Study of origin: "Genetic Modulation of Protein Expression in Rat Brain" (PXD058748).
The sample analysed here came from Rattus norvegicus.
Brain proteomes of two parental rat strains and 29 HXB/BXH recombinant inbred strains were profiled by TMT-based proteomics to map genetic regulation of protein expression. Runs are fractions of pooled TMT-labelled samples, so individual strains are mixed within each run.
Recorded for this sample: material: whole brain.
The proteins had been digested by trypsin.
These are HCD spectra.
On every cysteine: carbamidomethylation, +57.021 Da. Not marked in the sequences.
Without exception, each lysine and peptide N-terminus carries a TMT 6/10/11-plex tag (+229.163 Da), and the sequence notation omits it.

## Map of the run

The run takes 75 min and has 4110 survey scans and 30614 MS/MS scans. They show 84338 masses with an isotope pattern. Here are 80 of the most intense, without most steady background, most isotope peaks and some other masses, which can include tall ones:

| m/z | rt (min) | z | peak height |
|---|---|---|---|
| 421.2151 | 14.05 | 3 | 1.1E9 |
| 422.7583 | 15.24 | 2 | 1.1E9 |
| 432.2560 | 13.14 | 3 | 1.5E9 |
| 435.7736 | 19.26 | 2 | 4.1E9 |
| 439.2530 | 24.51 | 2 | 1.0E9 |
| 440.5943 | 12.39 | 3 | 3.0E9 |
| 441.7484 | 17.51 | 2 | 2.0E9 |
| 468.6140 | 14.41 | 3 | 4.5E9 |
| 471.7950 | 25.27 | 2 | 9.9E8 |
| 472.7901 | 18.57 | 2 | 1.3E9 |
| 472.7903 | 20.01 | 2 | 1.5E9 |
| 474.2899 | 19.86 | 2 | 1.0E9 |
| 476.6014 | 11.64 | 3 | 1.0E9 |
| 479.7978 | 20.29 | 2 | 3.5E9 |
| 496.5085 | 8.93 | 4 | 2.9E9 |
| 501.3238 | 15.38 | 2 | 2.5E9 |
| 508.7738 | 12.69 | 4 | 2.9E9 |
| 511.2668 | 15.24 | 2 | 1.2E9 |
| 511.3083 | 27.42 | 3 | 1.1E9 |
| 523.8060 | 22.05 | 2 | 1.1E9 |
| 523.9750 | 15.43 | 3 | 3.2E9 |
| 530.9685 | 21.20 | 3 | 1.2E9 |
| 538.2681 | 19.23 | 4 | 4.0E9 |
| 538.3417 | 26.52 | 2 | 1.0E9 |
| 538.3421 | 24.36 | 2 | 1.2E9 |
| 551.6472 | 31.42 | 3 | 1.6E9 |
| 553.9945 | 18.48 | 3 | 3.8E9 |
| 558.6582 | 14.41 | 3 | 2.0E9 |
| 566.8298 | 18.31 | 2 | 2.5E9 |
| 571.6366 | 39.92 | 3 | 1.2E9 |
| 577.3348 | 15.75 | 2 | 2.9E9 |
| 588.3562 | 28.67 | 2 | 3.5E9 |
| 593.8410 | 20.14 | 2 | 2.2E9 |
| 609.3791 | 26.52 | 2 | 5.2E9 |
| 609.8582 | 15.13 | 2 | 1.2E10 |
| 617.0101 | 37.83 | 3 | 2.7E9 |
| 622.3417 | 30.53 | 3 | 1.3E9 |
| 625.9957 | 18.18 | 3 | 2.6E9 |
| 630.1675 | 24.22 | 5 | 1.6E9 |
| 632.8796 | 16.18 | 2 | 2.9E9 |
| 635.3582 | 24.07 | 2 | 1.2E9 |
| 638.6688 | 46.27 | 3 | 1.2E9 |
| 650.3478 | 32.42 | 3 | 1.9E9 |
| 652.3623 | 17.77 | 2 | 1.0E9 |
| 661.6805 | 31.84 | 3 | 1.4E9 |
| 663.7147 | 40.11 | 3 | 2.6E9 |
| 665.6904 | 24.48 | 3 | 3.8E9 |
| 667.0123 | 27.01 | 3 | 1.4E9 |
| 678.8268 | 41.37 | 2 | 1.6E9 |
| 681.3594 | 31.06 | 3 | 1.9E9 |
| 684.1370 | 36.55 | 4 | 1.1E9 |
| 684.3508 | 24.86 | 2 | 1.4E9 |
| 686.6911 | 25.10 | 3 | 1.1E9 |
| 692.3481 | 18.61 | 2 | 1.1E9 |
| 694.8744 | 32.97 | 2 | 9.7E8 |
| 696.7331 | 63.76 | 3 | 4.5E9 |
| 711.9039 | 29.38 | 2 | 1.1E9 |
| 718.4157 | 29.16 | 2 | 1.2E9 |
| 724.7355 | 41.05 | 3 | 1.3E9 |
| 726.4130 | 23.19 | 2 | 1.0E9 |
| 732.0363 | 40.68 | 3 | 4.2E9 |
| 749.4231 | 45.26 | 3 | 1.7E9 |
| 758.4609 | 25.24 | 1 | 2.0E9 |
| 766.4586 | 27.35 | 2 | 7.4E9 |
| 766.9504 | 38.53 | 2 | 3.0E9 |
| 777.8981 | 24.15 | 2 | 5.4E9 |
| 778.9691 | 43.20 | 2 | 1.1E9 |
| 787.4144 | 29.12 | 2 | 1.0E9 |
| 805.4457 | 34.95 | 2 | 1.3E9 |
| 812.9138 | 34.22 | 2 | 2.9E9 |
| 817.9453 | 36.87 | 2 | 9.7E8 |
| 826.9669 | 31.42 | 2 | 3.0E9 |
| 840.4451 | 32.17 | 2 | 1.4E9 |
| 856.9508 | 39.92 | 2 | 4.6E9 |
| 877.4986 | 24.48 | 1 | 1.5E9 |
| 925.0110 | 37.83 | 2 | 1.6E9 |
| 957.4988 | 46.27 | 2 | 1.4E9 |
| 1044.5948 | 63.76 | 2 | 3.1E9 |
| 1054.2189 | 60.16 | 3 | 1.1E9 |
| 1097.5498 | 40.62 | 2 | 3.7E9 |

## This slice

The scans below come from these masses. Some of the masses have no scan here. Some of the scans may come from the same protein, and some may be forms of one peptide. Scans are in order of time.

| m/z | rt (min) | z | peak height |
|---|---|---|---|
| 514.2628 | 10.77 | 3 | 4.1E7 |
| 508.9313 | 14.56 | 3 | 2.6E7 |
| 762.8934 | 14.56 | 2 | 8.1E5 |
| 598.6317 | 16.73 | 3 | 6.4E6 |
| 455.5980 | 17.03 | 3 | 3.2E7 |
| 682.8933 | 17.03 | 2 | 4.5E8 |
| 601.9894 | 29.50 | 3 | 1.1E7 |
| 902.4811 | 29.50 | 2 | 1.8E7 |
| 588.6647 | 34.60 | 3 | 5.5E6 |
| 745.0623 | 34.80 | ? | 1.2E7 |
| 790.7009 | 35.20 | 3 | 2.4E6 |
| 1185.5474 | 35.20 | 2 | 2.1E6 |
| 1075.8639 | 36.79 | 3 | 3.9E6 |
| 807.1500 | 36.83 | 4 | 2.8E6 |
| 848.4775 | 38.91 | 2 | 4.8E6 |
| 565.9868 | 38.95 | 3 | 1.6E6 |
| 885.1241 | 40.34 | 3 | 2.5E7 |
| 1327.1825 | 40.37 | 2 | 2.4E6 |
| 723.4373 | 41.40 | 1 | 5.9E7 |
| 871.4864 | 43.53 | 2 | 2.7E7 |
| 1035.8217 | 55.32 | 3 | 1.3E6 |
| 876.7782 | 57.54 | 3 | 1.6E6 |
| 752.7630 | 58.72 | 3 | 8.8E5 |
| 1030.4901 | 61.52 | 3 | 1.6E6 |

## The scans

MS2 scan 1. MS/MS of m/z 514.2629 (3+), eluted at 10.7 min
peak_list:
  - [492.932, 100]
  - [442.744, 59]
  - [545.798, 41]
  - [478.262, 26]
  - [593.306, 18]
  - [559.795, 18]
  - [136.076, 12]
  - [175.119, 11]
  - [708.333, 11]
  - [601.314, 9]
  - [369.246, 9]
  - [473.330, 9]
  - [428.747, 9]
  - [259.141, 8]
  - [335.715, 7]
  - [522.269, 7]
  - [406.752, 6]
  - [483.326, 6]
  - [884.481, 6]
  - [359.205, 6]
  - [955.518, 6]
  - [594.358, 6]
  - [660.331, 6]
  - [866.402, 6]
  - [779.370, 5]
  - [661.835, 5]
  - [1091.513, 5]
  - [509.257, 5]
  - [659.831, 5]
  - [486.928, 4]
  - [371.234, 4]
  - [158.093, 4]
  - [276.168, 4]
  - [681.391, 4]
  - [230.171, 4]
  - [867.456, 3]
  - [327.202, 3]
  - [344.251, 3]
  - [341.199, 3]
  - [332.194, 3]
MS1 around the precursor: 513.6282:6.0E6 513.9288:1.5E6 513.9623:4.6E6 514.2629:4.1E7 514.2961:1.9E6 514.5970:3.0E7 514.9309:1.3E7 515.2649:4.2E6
Fragment annotation:
y1	175.119
y2	276.168
b2	483.326
b6	884.481
b6 2+	442.744
b7	955.518
b7 2+	478.262
b8 2+	559.795
y1-NH3	158.093
y2-NH3	259.141
y3-CH4SO	359.205
y4-CH4SO	522.269
y5-CH4SO	593.306
y6-CH4SO	708.333
y7-CH4SO	779.370
y8-CH4SO	866.402
y10-CH4SO	1091.513
b3-NH3	594.358
b4-NH3	681.391
b4-NH3 2+	341.199
b6-NH3	867.456
precursor-CH4SO 3+	492.932
immonium Y	136.076
intact tag	230.171
Interpretation: RPQSADAYM(ox)TR
Probability correct: 0.99

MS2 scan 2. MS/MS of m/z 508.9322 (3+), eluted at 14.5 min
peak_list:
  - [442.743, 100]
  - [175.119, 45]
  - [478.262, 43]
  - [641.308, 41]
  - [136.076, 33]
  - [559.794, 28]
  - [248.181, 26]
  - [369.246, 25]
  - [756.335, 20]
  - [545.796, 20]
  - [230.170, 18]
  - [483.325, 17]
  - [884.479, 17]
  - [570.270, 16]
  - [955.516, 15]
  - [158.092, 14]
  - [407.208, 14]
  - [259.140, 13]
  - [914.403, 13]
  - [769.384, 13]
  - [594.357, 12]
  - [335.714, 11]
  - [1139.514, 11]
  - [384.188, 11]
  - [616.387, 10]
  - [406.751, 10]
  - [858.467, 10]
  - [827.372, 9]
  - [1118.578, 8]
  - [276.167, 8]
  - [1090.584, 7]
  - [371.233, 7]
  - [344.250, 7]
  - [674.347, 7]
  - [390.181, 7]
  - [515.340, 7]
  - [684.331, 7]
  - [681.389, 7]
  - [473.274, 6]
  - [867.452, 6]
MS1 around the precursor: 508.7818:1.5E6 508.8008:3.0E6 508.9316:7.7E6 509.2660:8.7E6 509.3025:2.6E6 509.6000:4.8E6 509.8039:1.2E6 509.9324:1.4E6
Relative to scan 1, the neutral mass is about 15.99 Da lighter. Recurring here: scan 1's b2, b6, b6 2+, b7, b7 2+, b8 2+, y1 and y2.
Fragment annotation:
y1	175.119
y2	276.167
y3	407.208
y4	570.270
y5	641.308
y6	756.335
y7	827.372
y8	914.403
y10	1139.514
b2	483.325
b6	884.479
b6 2+	442.743
b7	955.516
b7 2+	478.262
b8	1118.578
b8 2+	559.794
y1-NH3	158.092
y2-NH3	259.140
y3-NH3	390.181
b3-NH3	594.357
b4-NH3	681.389
b6-NH3	867.452
a8	1090.584
PQSA internal	384.188
immonium Y	136.076
intact tag	230.170
Interpretation: RPQSADAYMTR
Probability correct: 0.99

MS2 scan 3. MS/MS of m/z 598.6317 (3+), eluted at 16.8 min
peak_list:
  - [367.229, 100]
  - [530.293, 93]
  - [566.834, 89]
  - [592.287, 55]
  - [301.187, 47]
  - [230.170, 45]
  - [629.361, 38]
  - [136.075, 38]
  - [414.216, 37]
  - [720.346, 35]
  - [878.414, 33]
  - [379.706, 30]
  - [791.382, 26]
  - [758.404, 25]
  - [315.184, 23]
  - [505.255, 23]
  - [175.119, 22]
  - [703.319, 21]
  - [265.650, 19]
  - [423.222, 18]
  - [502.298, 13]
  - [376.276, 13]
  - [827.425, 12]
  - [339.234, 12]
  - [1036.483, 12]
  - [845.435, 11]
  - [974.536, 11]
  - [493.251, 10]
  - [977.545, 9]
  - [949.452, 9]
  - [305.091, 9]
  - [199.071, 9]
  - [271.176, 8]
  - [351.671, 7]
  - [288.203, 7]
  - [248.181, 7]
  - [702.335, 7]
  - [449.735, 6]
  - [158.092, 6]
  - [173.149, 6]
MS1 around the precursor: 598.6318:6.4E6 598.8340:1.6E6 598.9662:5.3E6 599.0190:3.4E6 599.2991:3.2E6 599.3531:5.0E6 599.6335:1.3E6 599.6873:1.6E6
Fragment annotation:
y1	175.119
y2	288.203
y4	505.255
y5	592.287
y6	720.346
y7	791.382
y8	878.414
y9	949.452
y10	1036.483
b1	367.229
b2	530.293
b2 2+	265.650
b3	629.361
b3 2+	315.184
b4	758.404
b4 2+	379.706
b5	845.435
b5 2+	423.222
y1-NH3	158.092
y2-NH3	271.176
y6-H2O	702.335
y6-NH3	703.319
y6-H2O 2+	351.671
b5-H2O	827.425
b5-H2O 2+	414.216
b6-H2O 2+	449.735
b7-H2O 2+	493.251
a1	339.234
a2	502.298
SGC internal	305.091
immonium Y	136.075
intact tag	230.170
Interpretation: HYVESASAQSGCLR
Probability correct: 0.99

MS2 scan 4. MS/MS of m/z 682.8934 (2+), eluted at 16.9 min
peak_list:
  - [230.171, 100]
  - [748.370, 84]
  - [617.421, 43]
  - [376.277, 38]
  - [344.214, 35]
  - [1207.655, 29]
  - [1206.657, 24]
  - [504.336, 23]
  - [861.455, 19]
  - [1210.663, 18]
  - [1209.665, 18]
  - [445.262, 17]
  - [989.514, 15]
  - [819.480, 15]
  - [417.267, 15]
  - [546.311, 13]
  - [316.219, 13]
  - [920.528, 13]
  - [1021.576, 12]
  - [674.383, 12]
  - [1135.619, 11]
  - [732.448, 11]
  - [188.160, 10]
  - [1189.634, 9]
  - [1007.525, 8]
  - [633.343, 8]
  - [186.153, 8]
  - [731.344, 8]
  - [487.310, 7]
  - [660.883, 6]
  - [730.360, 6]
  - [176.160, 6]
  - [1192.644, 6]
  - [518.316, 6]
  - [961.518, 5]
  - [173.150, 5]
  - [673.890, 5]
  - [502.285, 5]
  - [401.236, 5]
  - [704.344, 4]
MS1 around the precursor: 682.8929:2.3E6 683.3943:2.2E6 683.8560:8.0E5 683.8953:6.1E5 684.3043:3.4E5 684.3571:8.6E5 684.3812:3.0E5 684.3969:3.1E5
Fragment annotation:
y1	376.277
y2	504.336
y3	617.421
y4	732.448
y5	819.480
y6	920.528
y7	1021.576
b1	344.214
b2	445.262
b3	546.311
b4	633.343
b5	748.370
b6	861.455
b7	989.514
y2-NH3	487.310
y5-H2O 2+	401.236
y7-H2O 2+	502.285
b5-H2O	730.360
b5-NH3	731.344
a1	316.219
a2	417.267
a3	518.316
a7	961.518
precursor-H2O 2+	673.890
precursor-NH3 2+	674.383
intact tag	230.171
Interpretation: NTTSDLQK
Probability correct: 0.99

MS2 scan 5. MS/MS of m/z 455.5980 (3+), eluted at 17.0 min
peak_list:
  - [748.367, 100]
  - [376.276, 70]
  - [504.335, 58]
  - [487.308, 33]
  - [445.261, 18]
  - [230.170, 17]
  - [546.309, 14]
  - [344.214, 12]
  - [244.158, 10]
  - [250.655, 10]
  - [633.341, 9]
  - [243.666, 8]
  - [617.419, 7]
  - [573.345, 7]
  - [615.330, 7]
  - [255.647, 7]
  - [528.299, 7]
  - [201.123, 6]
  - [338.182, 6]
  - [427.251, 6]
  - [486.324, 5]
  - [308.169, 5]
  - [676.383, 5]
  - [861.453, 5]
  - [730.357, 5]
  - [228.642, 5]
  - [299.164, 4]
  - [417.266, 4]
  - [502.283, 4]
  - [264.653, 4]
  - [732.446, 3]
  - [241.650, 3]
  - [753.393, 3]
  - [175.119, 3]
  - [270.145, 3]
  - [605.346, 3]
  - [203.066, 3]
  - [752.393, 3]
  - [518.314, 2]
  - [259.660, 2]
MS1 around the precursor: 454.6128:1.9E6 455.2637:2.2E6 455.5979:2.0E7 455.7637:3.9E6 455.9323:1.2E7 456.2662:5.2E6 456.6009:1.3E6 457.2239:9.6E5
The same neutral mass as scan 4, at another charge and at about the same time. Shared peaks include that scan's b3, b4, b5, b6, y1, y2, y3 and y4.
Fragment annotation:
y1	376.276
y2	504.335
y3	617.419
y4	732.446
b1	344.214
b2	445.261
b3	546.309
b4	633.341
b5	748.367
b6	861.453
y2-H2O	486.324
y2-NH3	487.308
y2-NH3 2+	244.158
y7-H2O 2+	502.283
b2-H2O	427.251
b3-H2O	528.299
b4-H2O	615.330
b5-H2O	730.357
a2	417.266
a3	518.314
a4	605.346
SD internal	203.066
intact tag	230.170
Interpretation: NTTSDLQK
Probability correct: 0.99

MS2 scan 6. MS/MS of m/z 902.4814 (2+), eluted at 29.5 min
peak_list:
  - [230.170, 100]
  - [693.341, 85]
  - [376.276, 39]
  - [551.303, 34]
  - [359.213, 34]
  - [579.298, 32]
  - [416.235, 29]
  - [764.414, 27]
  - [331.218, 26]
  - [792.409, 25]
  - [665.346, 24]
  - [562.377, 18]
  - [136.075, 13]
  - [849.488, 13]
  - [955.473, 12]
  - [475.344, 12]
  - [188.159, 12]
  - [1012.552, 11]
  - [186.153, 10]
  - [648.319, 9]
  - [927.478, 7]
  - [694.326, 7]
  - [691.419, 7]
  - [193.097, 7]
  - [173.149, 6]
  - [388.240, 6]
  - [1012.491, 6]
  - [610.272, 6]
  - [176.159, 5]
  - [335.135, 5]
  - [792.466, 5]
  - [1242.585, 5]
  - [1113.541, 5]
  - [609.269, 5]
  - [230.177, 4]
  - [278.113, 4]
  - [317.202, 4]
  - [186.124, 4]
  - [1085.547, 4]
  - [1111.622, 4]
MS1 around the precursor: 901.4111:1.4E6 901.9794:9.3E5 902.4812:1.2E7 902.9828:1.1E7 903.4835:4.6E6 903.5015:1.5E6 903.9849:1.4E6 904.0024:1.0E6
Fragment annotation:
y1	376.276
y2	475.344
y3	562.377
y4	691.419
y5	792.466
y6	849.488
y7	1012.552
y8	1111.622
b1	359.213
b2	416.235
b3	579.298
b4	693.341
b5	792.409
b6	955.473
b7	1012.491
b8	1113.541
b9	1242.585
a1	331.218
a2	388.240
a3	551.303
a4	665.346
a5	764.414
a6	927.478
a8	1085.547
YN internal	278.113
GYN internal	335.135
immonium Y	136.075
intact tag	230.170
Interpretation: EGYNVYGTESVK
Probability correct: 0.99

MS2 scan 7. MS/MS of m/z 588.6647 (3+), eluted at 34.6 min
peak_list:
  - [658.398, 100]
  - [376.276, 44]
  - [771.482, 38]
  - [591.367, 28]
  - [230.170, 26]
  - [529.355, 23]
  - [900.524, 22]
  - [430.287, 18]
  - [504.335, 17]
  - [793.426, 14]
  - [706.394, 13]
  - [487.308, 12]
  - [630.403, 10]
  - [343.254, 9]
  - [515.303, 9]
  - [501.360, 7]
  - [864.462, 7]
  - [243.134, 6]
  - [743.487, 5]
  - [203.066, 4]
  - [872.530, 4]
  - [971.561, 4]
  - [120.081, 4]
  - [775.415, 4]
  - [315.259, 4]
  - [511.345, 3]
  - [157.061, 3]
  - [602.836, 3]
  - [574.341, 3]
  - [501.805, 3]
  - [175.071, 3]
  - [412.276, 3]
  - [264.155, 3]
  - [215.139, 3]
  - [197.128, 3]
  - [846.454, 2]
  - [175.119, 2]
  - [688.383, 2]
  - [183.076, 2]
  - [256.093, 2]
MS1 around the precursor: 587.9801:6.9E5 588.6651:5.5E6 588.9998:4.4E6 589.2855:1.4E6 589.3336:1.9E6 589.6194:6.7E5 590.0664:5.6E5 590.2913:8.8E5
Fragment annotation:
y1	376.276
y2	504.335
y3	591.367
y4	706.394
y5	793.426
y6	864.462
b1	343.254
b2	430.287
b3	529.355
b4	658.398
b5	771.482
b6	900.524
b7	971.561
y2-NH3	487.308
y3-NH3	574.341
y4-H2O	688.383
y5-H2O	775.415
y6-H2O	846.454
b2-H2O	412.276
b3-H2O	511.345
a1	315.259
a3	501.360
a4	630.403
a5	743.487
a6	872.530
SD-CO internal	175.071
SD internal	203.066
EL-CO internal	215.139
EL internal	243.134
intact tag	230.170
Interpretation: LSVELEASDSQK
Probability correct: 0.99

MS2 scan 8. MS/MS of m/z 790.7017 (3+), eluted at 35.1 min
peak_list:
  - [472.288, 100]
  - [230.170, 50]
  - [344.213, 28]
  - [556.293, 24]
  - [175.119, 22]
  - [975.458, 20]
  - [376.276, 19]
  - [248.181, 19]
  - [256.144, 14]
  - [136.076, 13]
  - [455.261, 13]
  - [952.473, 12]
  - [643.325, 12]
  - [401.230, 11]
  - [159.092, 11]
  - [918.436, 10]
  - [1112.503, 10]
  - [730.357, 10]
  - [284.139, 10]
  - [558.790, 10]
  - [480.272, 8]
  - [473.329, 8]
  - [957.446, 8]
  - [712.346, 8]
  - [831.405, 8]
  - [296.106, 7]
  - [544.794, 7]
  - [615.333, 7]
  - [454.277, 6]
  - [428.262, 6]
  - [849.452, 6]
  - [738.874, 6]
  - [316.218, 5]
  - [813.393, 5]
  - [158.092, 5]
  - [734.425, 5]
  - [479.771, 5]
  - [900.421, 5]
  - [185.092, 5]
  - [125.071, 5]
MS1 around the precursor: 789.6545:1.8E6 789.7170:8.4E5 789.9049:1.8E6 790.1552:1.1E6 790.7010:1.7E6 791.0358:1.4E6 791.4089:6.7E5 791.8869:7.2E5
Fragment annotation:
y1	175.119
y4	472.288
y8	952.473
y9	1112.503
b1	344.213
b3	556.293
b4	643.325
b5	730.357
b6	831.405
b7	918.436
b8	975.458
y1-NH3	158.092
y4-H2O	454.277
y4-NH3	455.261
b5-H2O	712.346
b6-H2O	813.393
b7-H2O	900.421
b8-H2O	957.446
a1	316.218
a4	615.333
PW-CO internal	256.144
PW internal	284.139
immonium Y	136.076
immonium W	159.092
intact tag	230.170
Interpretation: NPDSSTSGPWCYTTDPTVR
Probability correct: 0.99

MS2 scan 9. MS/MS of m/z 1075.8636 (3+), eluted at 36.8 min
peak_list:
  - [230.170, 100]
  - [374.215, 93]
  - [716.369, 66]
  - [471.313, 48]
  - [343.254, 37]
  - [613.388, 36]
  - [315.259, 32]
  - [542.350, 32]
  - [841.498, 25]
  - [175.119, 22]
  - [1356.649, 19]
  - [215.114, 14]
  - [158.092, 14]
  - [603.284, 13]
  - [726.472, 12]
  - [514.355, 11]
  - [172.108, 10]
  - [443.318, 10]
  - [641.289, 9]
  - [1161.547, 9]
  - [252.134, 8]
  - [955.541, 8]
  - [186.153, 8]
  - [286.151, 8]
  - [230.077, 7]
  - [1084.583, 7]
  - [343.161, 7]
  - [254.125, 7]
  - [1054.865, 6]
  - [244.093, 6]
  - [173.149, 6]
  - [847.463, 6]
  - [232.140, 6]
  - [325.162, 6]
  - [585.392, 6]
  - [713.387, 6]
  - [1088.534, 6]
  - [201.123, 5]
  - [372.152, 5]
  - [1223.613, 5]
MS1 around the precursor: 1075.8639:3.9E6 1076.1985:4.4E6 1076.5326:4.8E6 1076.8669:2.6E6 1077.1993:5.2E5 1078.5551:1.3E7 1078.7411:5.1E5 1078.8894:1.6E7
Fragment annotation:
y1	175.119
y2	232.140
y4	374.215
y7	603.284
y8	716.369
y12	1088.534
y15	1356.649
b1	343.254
b2	471.313
b3	542.350
b4	613.388
b5	726.472
b6	841.498
b7	955.541
b8	1084.583
b12 2+	713.387
y1-NH3	158.092
y2-NH3	215.114
y3-NH3	286.151
a1	315.259
a2	443.318
a3	514.355
a4	585.392
SL internal	201.123
DN internal	230.077
NE internal	244.093
LDN internal	343.161
NEAG internal	372.152
intact tag	230.170
Interpretation: LQAALDNEAGGRPAM(ox)EPGNGSLDLGGDAAGR
Probability correct: 0.99

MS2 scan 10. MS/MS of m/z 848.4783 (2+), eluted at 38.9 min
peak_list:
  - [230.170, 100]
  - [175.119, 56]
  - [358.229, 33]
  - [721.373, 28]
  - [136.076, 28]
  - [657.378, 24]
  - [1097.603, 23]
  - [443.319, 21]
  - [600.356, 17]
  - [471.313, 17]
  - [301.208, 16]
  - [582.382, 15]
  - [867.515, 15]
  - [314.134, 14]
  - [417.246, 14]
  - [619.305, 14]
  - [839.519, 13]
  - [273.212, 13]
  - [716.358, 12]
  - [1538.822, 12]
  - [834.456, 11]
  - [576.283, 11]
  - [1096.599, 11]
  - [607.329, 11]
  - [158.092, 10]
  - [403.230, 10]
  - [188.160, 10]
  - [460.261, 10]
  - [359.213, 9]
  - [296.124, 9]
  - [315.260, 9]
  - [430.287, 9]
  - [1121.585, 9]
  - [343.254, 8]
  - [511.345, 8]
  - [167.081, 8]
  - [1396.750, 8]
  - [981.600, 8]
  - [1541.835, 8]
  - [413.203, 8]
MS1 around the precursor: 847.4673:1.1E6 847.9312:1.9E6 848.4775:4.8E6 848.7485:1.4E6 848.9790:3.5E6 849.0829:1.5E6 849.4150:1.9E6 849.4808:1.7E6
Fragment annotation:
y1	175.119
y3	403.230
y5	619.305
y6	716.358
y10	1096.599
b1	301.208
b2	358.229
b3	471.313
b4	600.356
b5	657.378
b7	867.515
y1-NH3	158.092
a1	273.212
a3	443.319
a7	839.519
PSE-H2O internal	296.124
PSE internal	314.134
PSEV internal	413.203
intact tag	230.170
Interpretation: AGIEGPLLPSEVER
Probability correct: 0.99

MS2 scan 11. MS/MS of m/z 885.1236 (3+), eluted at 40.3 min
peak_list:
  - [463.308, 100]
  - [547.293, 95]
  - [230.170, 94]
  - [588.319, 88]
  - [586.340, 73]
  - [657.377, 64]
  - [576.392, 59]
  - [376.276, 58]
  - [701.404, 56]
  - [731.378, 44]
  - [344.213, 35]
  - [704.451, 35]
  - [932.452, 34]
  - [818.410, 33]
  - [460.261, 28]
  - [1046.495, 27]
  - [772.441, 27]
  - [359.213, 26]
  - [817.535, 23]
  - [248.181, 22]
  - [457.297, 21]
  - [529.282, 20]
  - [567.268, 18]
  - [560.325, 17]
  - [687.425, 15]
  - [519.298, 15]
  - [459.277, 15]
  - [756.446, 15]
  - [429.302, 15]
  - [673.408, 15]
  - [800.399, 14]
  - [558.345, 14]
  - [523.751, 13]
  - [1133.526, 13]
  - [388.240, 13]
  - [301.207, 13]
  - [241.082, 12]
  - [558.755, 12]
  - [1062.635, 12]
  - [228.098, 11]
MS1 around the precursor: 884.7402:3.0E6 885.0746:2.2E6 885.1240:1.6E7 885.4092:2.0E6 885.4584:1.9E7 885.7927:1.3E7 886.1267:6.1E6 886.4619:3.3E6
Fragment annotation:
y1	376.276
y2	463.308
y3	576.392
y4	704.451
y5	817.535
y8	1062.635
b1	359.213
b2	460.261
b3	547.293
b5	731.378
b6	818.410
b7	932.452
b8	1046.495
b9	1133.526
y4-NH3	687.425
y4-NH3 2+	344.213
b3-H2O	529.282
b6-H2O	800.399
a3	519.298
intact tag	230.170
Interpretation: ETSPSSNNSSEELSSALQLSK
Probability correct: 0.99

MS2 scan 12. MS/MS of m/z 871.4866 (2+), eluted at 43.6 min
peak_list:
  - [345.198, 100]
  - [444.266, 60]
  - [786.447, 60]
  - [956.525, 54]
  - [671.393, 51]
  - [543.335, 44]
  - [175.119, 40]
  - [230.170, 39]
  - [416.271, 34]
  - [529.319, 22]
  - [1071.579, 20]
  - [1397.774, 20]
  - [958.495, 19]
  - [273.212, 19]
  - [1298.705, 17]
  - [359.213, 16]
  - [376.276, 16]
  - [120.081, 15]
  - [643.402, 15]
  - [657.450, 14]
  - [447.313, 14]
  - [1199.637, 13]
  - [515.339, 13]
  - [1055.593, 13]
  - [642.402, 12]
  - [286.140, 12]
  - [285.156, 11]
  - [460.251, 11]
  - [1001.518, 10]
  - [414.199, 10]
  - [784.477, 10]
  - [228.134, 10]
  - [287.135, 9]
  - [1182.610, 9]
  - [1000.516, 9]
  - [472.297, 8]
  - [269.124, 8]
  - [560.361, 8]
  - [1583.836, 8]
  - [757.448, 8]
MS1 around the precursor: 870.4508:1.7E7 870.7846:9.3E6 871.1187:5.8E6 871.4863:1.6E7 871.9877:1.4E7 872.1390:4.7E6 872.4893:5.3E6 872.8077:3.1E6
Fragment annotation:
y1	175.119
y4	460.251
y7	786.447
y9	958.495
y10	1071.579
y11	1199.637
y12	1298.705
y13	1397.774
b1	345.198
b2	444.266
b3	543.335
b4	671.393
b5	784.477
b7	956.525
b8	1055.593
y2-NH3	287.135
y11-NH3	1182.610
a2	416.271
a3	515.339
a4	643.402
VQ internal	228.134
VQG internal	285.156
LGD internal	286.140
QLGD internal	414.199
intact tag	230.170
Interpretation: DVVQLGDVVQGVER
Probability correct: 0.99

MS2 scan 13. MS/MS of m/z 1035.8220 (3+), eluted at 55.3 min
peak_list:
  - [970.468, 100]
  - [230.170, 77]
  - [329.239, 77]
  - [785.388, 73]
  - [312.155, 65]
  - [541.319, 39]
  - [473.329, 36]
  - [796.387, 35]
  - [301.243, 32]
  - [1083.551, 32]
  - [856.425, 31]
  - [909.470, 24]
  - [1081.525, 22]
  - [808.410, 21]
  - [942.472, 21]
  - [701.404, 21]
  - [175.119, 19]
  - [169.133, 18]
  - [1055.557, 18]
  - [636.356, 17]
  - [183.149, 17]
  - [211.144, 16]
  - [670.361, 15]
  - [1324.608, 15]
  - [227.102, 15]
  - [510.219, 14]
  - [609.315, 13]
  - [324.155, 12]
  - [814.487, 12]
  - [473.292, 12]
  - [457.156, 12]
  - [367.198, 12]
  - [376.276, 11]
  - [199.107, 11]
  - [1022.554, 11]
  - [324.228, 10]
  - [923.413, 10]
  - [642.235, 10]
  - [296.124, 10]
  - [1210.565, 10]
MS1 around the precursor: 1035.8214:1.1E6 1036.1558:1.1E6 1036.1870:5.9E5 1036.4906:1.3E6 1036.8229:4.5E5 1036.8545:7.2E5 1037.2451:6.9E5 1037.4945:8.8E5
Fragment annotation:
y1	175.119
y4	609.315
y6	808.410
y8	1081.525
y9	1210.565
y10	1324.608
b1	329.239
b3	541.319
b4	670.361
b5	785.388
b6	856.425
b7	970.468
b8	1083.551
a1	301.243
a7	942.472
a8	1055.557
IP-CO internal	183.149
PE-CO internal	199.107
IP internal	211.144
PE internal	227.102
PPE internal	324.155
LIP internal	324.228
PDED internal	457.156
PDEDAN internal	642.235
intact tag	230.170
Interpretation: VPDEDANLIPPEM(ox)DNECIAQTWFR
Probability correct: 0.99

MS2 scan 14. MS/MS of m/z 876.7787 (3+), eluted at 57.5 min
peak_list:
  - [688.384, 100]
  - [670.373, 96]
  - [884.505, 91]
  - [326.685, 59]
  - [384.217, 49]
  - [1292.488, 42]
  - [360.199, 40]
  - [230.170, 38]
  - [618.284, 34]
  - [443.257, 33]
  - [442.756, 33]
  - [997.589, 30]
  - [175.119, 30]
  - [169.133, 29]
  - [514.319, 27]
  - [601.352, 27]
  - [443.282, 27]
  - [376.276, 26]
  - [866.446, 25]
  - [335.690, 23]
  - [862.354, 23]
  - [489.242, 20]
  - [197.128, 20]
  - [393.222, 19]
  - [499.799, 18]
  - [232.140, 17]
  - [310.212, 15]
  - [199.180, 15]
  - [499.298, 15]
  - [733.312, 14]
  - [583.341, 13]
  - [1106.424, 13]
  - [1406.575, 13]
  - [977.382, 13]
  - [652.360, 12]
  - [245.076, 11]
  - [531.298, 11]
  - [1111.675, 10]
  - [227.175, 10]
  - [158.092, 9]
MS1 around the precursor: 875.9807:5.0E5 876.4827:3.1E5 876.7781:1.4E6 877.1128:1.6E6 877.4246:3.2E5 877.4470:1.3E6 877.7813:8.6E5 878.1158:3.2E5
Fragment annotation:
y1	175.119
y2	232.140
y4	360.199
y5	489.242
y6	618.284
y7	733.312
y8	862.354
y9	977.382
y10	1106.424
y12	1292.488
b3	443.282
b4	514.319
b5	601.352
b6	688.384
b8	884.505
b9	997.589
y1-NH3	158.092
b5-H2O	583.341
b6-H2O	670.373
PV-CO internal	169.133
PV internal	197.128
LL-CO internal	199.180
LL internal	227.175
ED internal	245.076
PVL internal	310.212
intact tag	230.170
Interpretation: AAAASSPVLLLLGEEDEDEEGAGR
Probability correct: 0.99

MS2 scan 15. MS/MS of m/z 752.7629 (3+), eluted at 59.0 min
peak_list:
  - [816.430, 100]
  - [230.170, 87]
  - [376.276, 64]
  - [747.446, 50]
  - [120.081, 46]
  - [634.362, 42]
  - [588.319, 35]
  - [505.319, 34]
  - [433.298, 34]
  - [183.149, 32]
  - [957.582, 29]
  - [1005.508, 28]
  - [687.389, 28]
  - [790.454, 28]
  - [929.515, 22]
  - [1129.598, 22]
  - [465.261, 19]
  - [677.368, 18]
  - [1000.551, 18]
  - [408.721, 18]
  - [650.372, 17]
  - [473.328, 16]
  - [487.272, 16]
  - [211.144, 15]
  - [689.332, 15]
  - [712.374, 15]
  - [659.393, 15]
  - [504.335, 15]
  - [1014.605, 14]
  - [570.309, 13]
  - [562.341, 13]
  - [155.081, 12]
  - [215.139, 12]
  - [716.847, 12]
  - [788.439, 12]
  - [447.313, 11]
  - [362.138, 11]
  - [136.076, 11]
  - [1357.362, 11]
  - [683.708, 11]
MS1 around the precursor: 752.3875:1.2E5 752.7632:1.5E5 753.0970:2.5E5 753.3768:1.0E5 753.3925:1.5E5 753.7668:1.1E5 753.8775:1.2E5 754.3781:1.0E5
Fragment annotation:
y1	376.276
y2	505.319
y3	634.362
y4	747.446
y6	957.582
y7	1014.605
b3	487.272
b4	588.319
b5	687.389
b6	816.430
b7	929.515
b8	1000.551
b9	1129.598
b4-H2O	570.309
a5	659.393
a6	788.439
GP internal	155.081
PL-CO internal	183.149
PL internal	211.144
intact tag	230.170
Interpretation: AADTVELAELGPLLEEK
Probability correct: 0.99

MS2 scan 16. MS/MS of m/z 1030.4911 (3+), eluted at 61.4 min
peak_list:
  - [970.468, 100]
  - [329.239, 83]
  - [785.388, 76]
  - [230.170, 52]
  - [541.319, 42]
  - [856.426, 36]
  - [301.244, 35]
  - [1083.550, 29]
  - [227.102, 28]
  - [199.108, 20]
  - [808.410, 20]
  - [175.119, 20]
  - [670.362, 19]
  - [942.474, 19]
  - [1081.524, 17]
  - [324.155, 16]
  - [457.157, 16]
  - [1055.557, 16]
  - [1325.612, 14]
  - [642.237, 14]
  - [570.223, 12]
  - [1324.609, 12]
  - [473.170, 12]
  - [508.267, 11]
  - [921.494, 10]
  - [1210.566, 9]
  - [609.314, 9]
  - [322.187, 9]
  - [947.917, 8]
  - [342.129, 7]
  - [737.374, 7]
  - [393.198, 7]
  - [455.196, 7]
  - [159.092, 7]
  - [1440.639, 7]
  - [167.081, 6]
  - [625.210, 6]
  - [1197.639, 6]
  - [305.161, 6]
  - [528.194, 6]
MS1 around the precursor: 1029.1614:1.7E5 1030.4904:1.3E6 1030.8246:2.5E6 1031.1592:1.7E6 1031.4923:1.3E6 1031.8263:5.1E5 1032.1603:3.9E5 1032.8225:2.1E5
Against scan 13, this peptide measures about 15.99 Da lighter. The peaks in common include that scan's b7, b8, y1, y4, y6, y8, y9 and y10.
Fragment annotation:
y1	175.119
y2	322.187
y3	508.267
y4	609.314
y4 2+	305.161
y5	737.374
y6	808.410
y7	921.494
y8	1081.524
y9	1210.566
y10	1324.609
b1	329.239
b3	541.319
b4	670.362
b5	785.388
b6	856.426
b7	970.468
b8	1083.550
a1	301.244
a7	942.474
a8	1055.557
PE-CO internal	199.108
PE internal	227.102
PPE internal	324.155
PDE internal	342.129
PPEM internal	455.196
PDED internal	457.157
PEMD internal	473.170
PDEDA internal	528.194
PPEMD internal	570.223
PDEDAN internal	642.237
immonium W	159.092
intact tag	230.170
y10 iso1	1325.612
Interpretation: VPDEDANLIPPEMDNECIAQTWFR
Probability correct: 0.99

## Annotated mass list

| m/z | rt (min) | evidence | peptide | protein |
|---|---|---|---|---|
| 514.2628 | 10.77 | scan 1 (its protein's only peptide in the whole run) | RPQSADAYM(ox)TR | Wdr47 (rests on one peptide) |
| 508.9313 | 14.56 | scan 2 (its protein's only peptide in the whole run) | RPQSADAYMTR | Wdr47 (rests on one peptide) |
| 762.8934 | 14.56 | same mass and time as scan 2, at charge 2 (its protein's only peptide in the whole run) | RPQSADAYMTR | Wdr47 (rests on one peptide) |
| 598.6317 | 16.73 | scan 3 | HYVESASAQSGCLR | Necab1 |
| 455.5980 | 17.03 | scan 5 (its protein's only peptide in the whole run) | NTTSDLQK | Hdgfl3 (rests on one peptide) |
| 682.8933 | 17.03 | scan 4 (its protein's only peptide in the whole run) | NTTSDLQK | Hdgfl3 (rests on one peptide) |
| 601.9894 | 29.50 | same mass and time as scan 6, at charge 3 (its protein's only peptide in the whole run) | EGYNVYGTESVK | Gria3 (rests on one peptide) |
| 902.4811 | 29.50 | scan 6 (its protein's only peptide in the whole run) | EGYNVYGTESVK | Gria3 (rests on one peptide) |
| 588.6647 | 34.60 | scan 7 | LSVELEASDSQK | Efr3a |
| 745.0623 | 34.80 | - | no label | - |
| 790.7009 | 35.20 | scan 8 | NPDSSTSGPWCYTTDPTVR | F2 |
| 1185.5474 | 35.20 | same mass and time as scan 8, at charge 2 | NPDSSTSGPWCYTTDPTVR | F2 |
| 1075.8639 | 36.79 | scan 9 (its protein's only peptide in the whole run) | LQAALDNEAGGRPAM(ox)EPGNGSLDLGGDAAGR | Hnrnpu (rests on one peptide) |
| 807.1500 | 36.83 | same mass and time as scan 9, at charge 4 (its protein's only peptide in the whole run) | LQAALDNEAGGRPAM(ox)EPGNGSLDLGGDAAGR | Hnrnpu (rests on one peptide) |
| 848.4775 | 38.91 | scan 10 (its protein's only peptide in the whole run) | AGIEGPLLPSEVER | Son (rests on one peptide) |
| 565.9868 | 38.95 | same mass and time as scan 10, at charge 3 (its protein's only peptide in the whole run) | AGIEGPLLPSEVER | Son (rests on one peptide) |
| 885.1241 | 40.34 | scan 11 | ETSPSSNNSSEELSSALQLSK | Necab1 |
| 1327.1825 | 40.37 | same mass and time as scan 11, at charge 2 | ETSPSSNNSSEELSSALQLSK | Necab1 |
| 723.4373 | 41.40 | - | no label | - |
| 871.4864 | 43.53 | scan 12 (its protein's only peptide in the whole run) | DVVQLGDVVQGVER | Sirt3 (rests on one peptide) |
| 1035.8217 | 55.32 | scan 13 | VPDEDANLIPPEM(ox)DNECIAQTWFR | Ralgapb |
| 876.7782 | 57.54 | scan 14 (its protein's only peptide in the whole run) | AAAASSPVLLLLGEEDEDEEGAGR | Zfp704 (rests on one peptide) |
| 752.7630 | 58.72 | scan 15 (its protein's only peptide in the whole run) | AADTVELAELGPLLEEK | Adipor1 (rests on one peptide) |
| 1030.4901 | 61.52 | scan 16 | VPDEDANLIPPEMDNECIAQTWFR | Ralgapb |

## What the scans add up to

- Scans 3 and 11: 2 peptides of N-terminal EF-hand calcium-binding protein 1 (Necab1, Q9ESB5). These scans cover residues 6-26 and 274-287 of its 352 residues.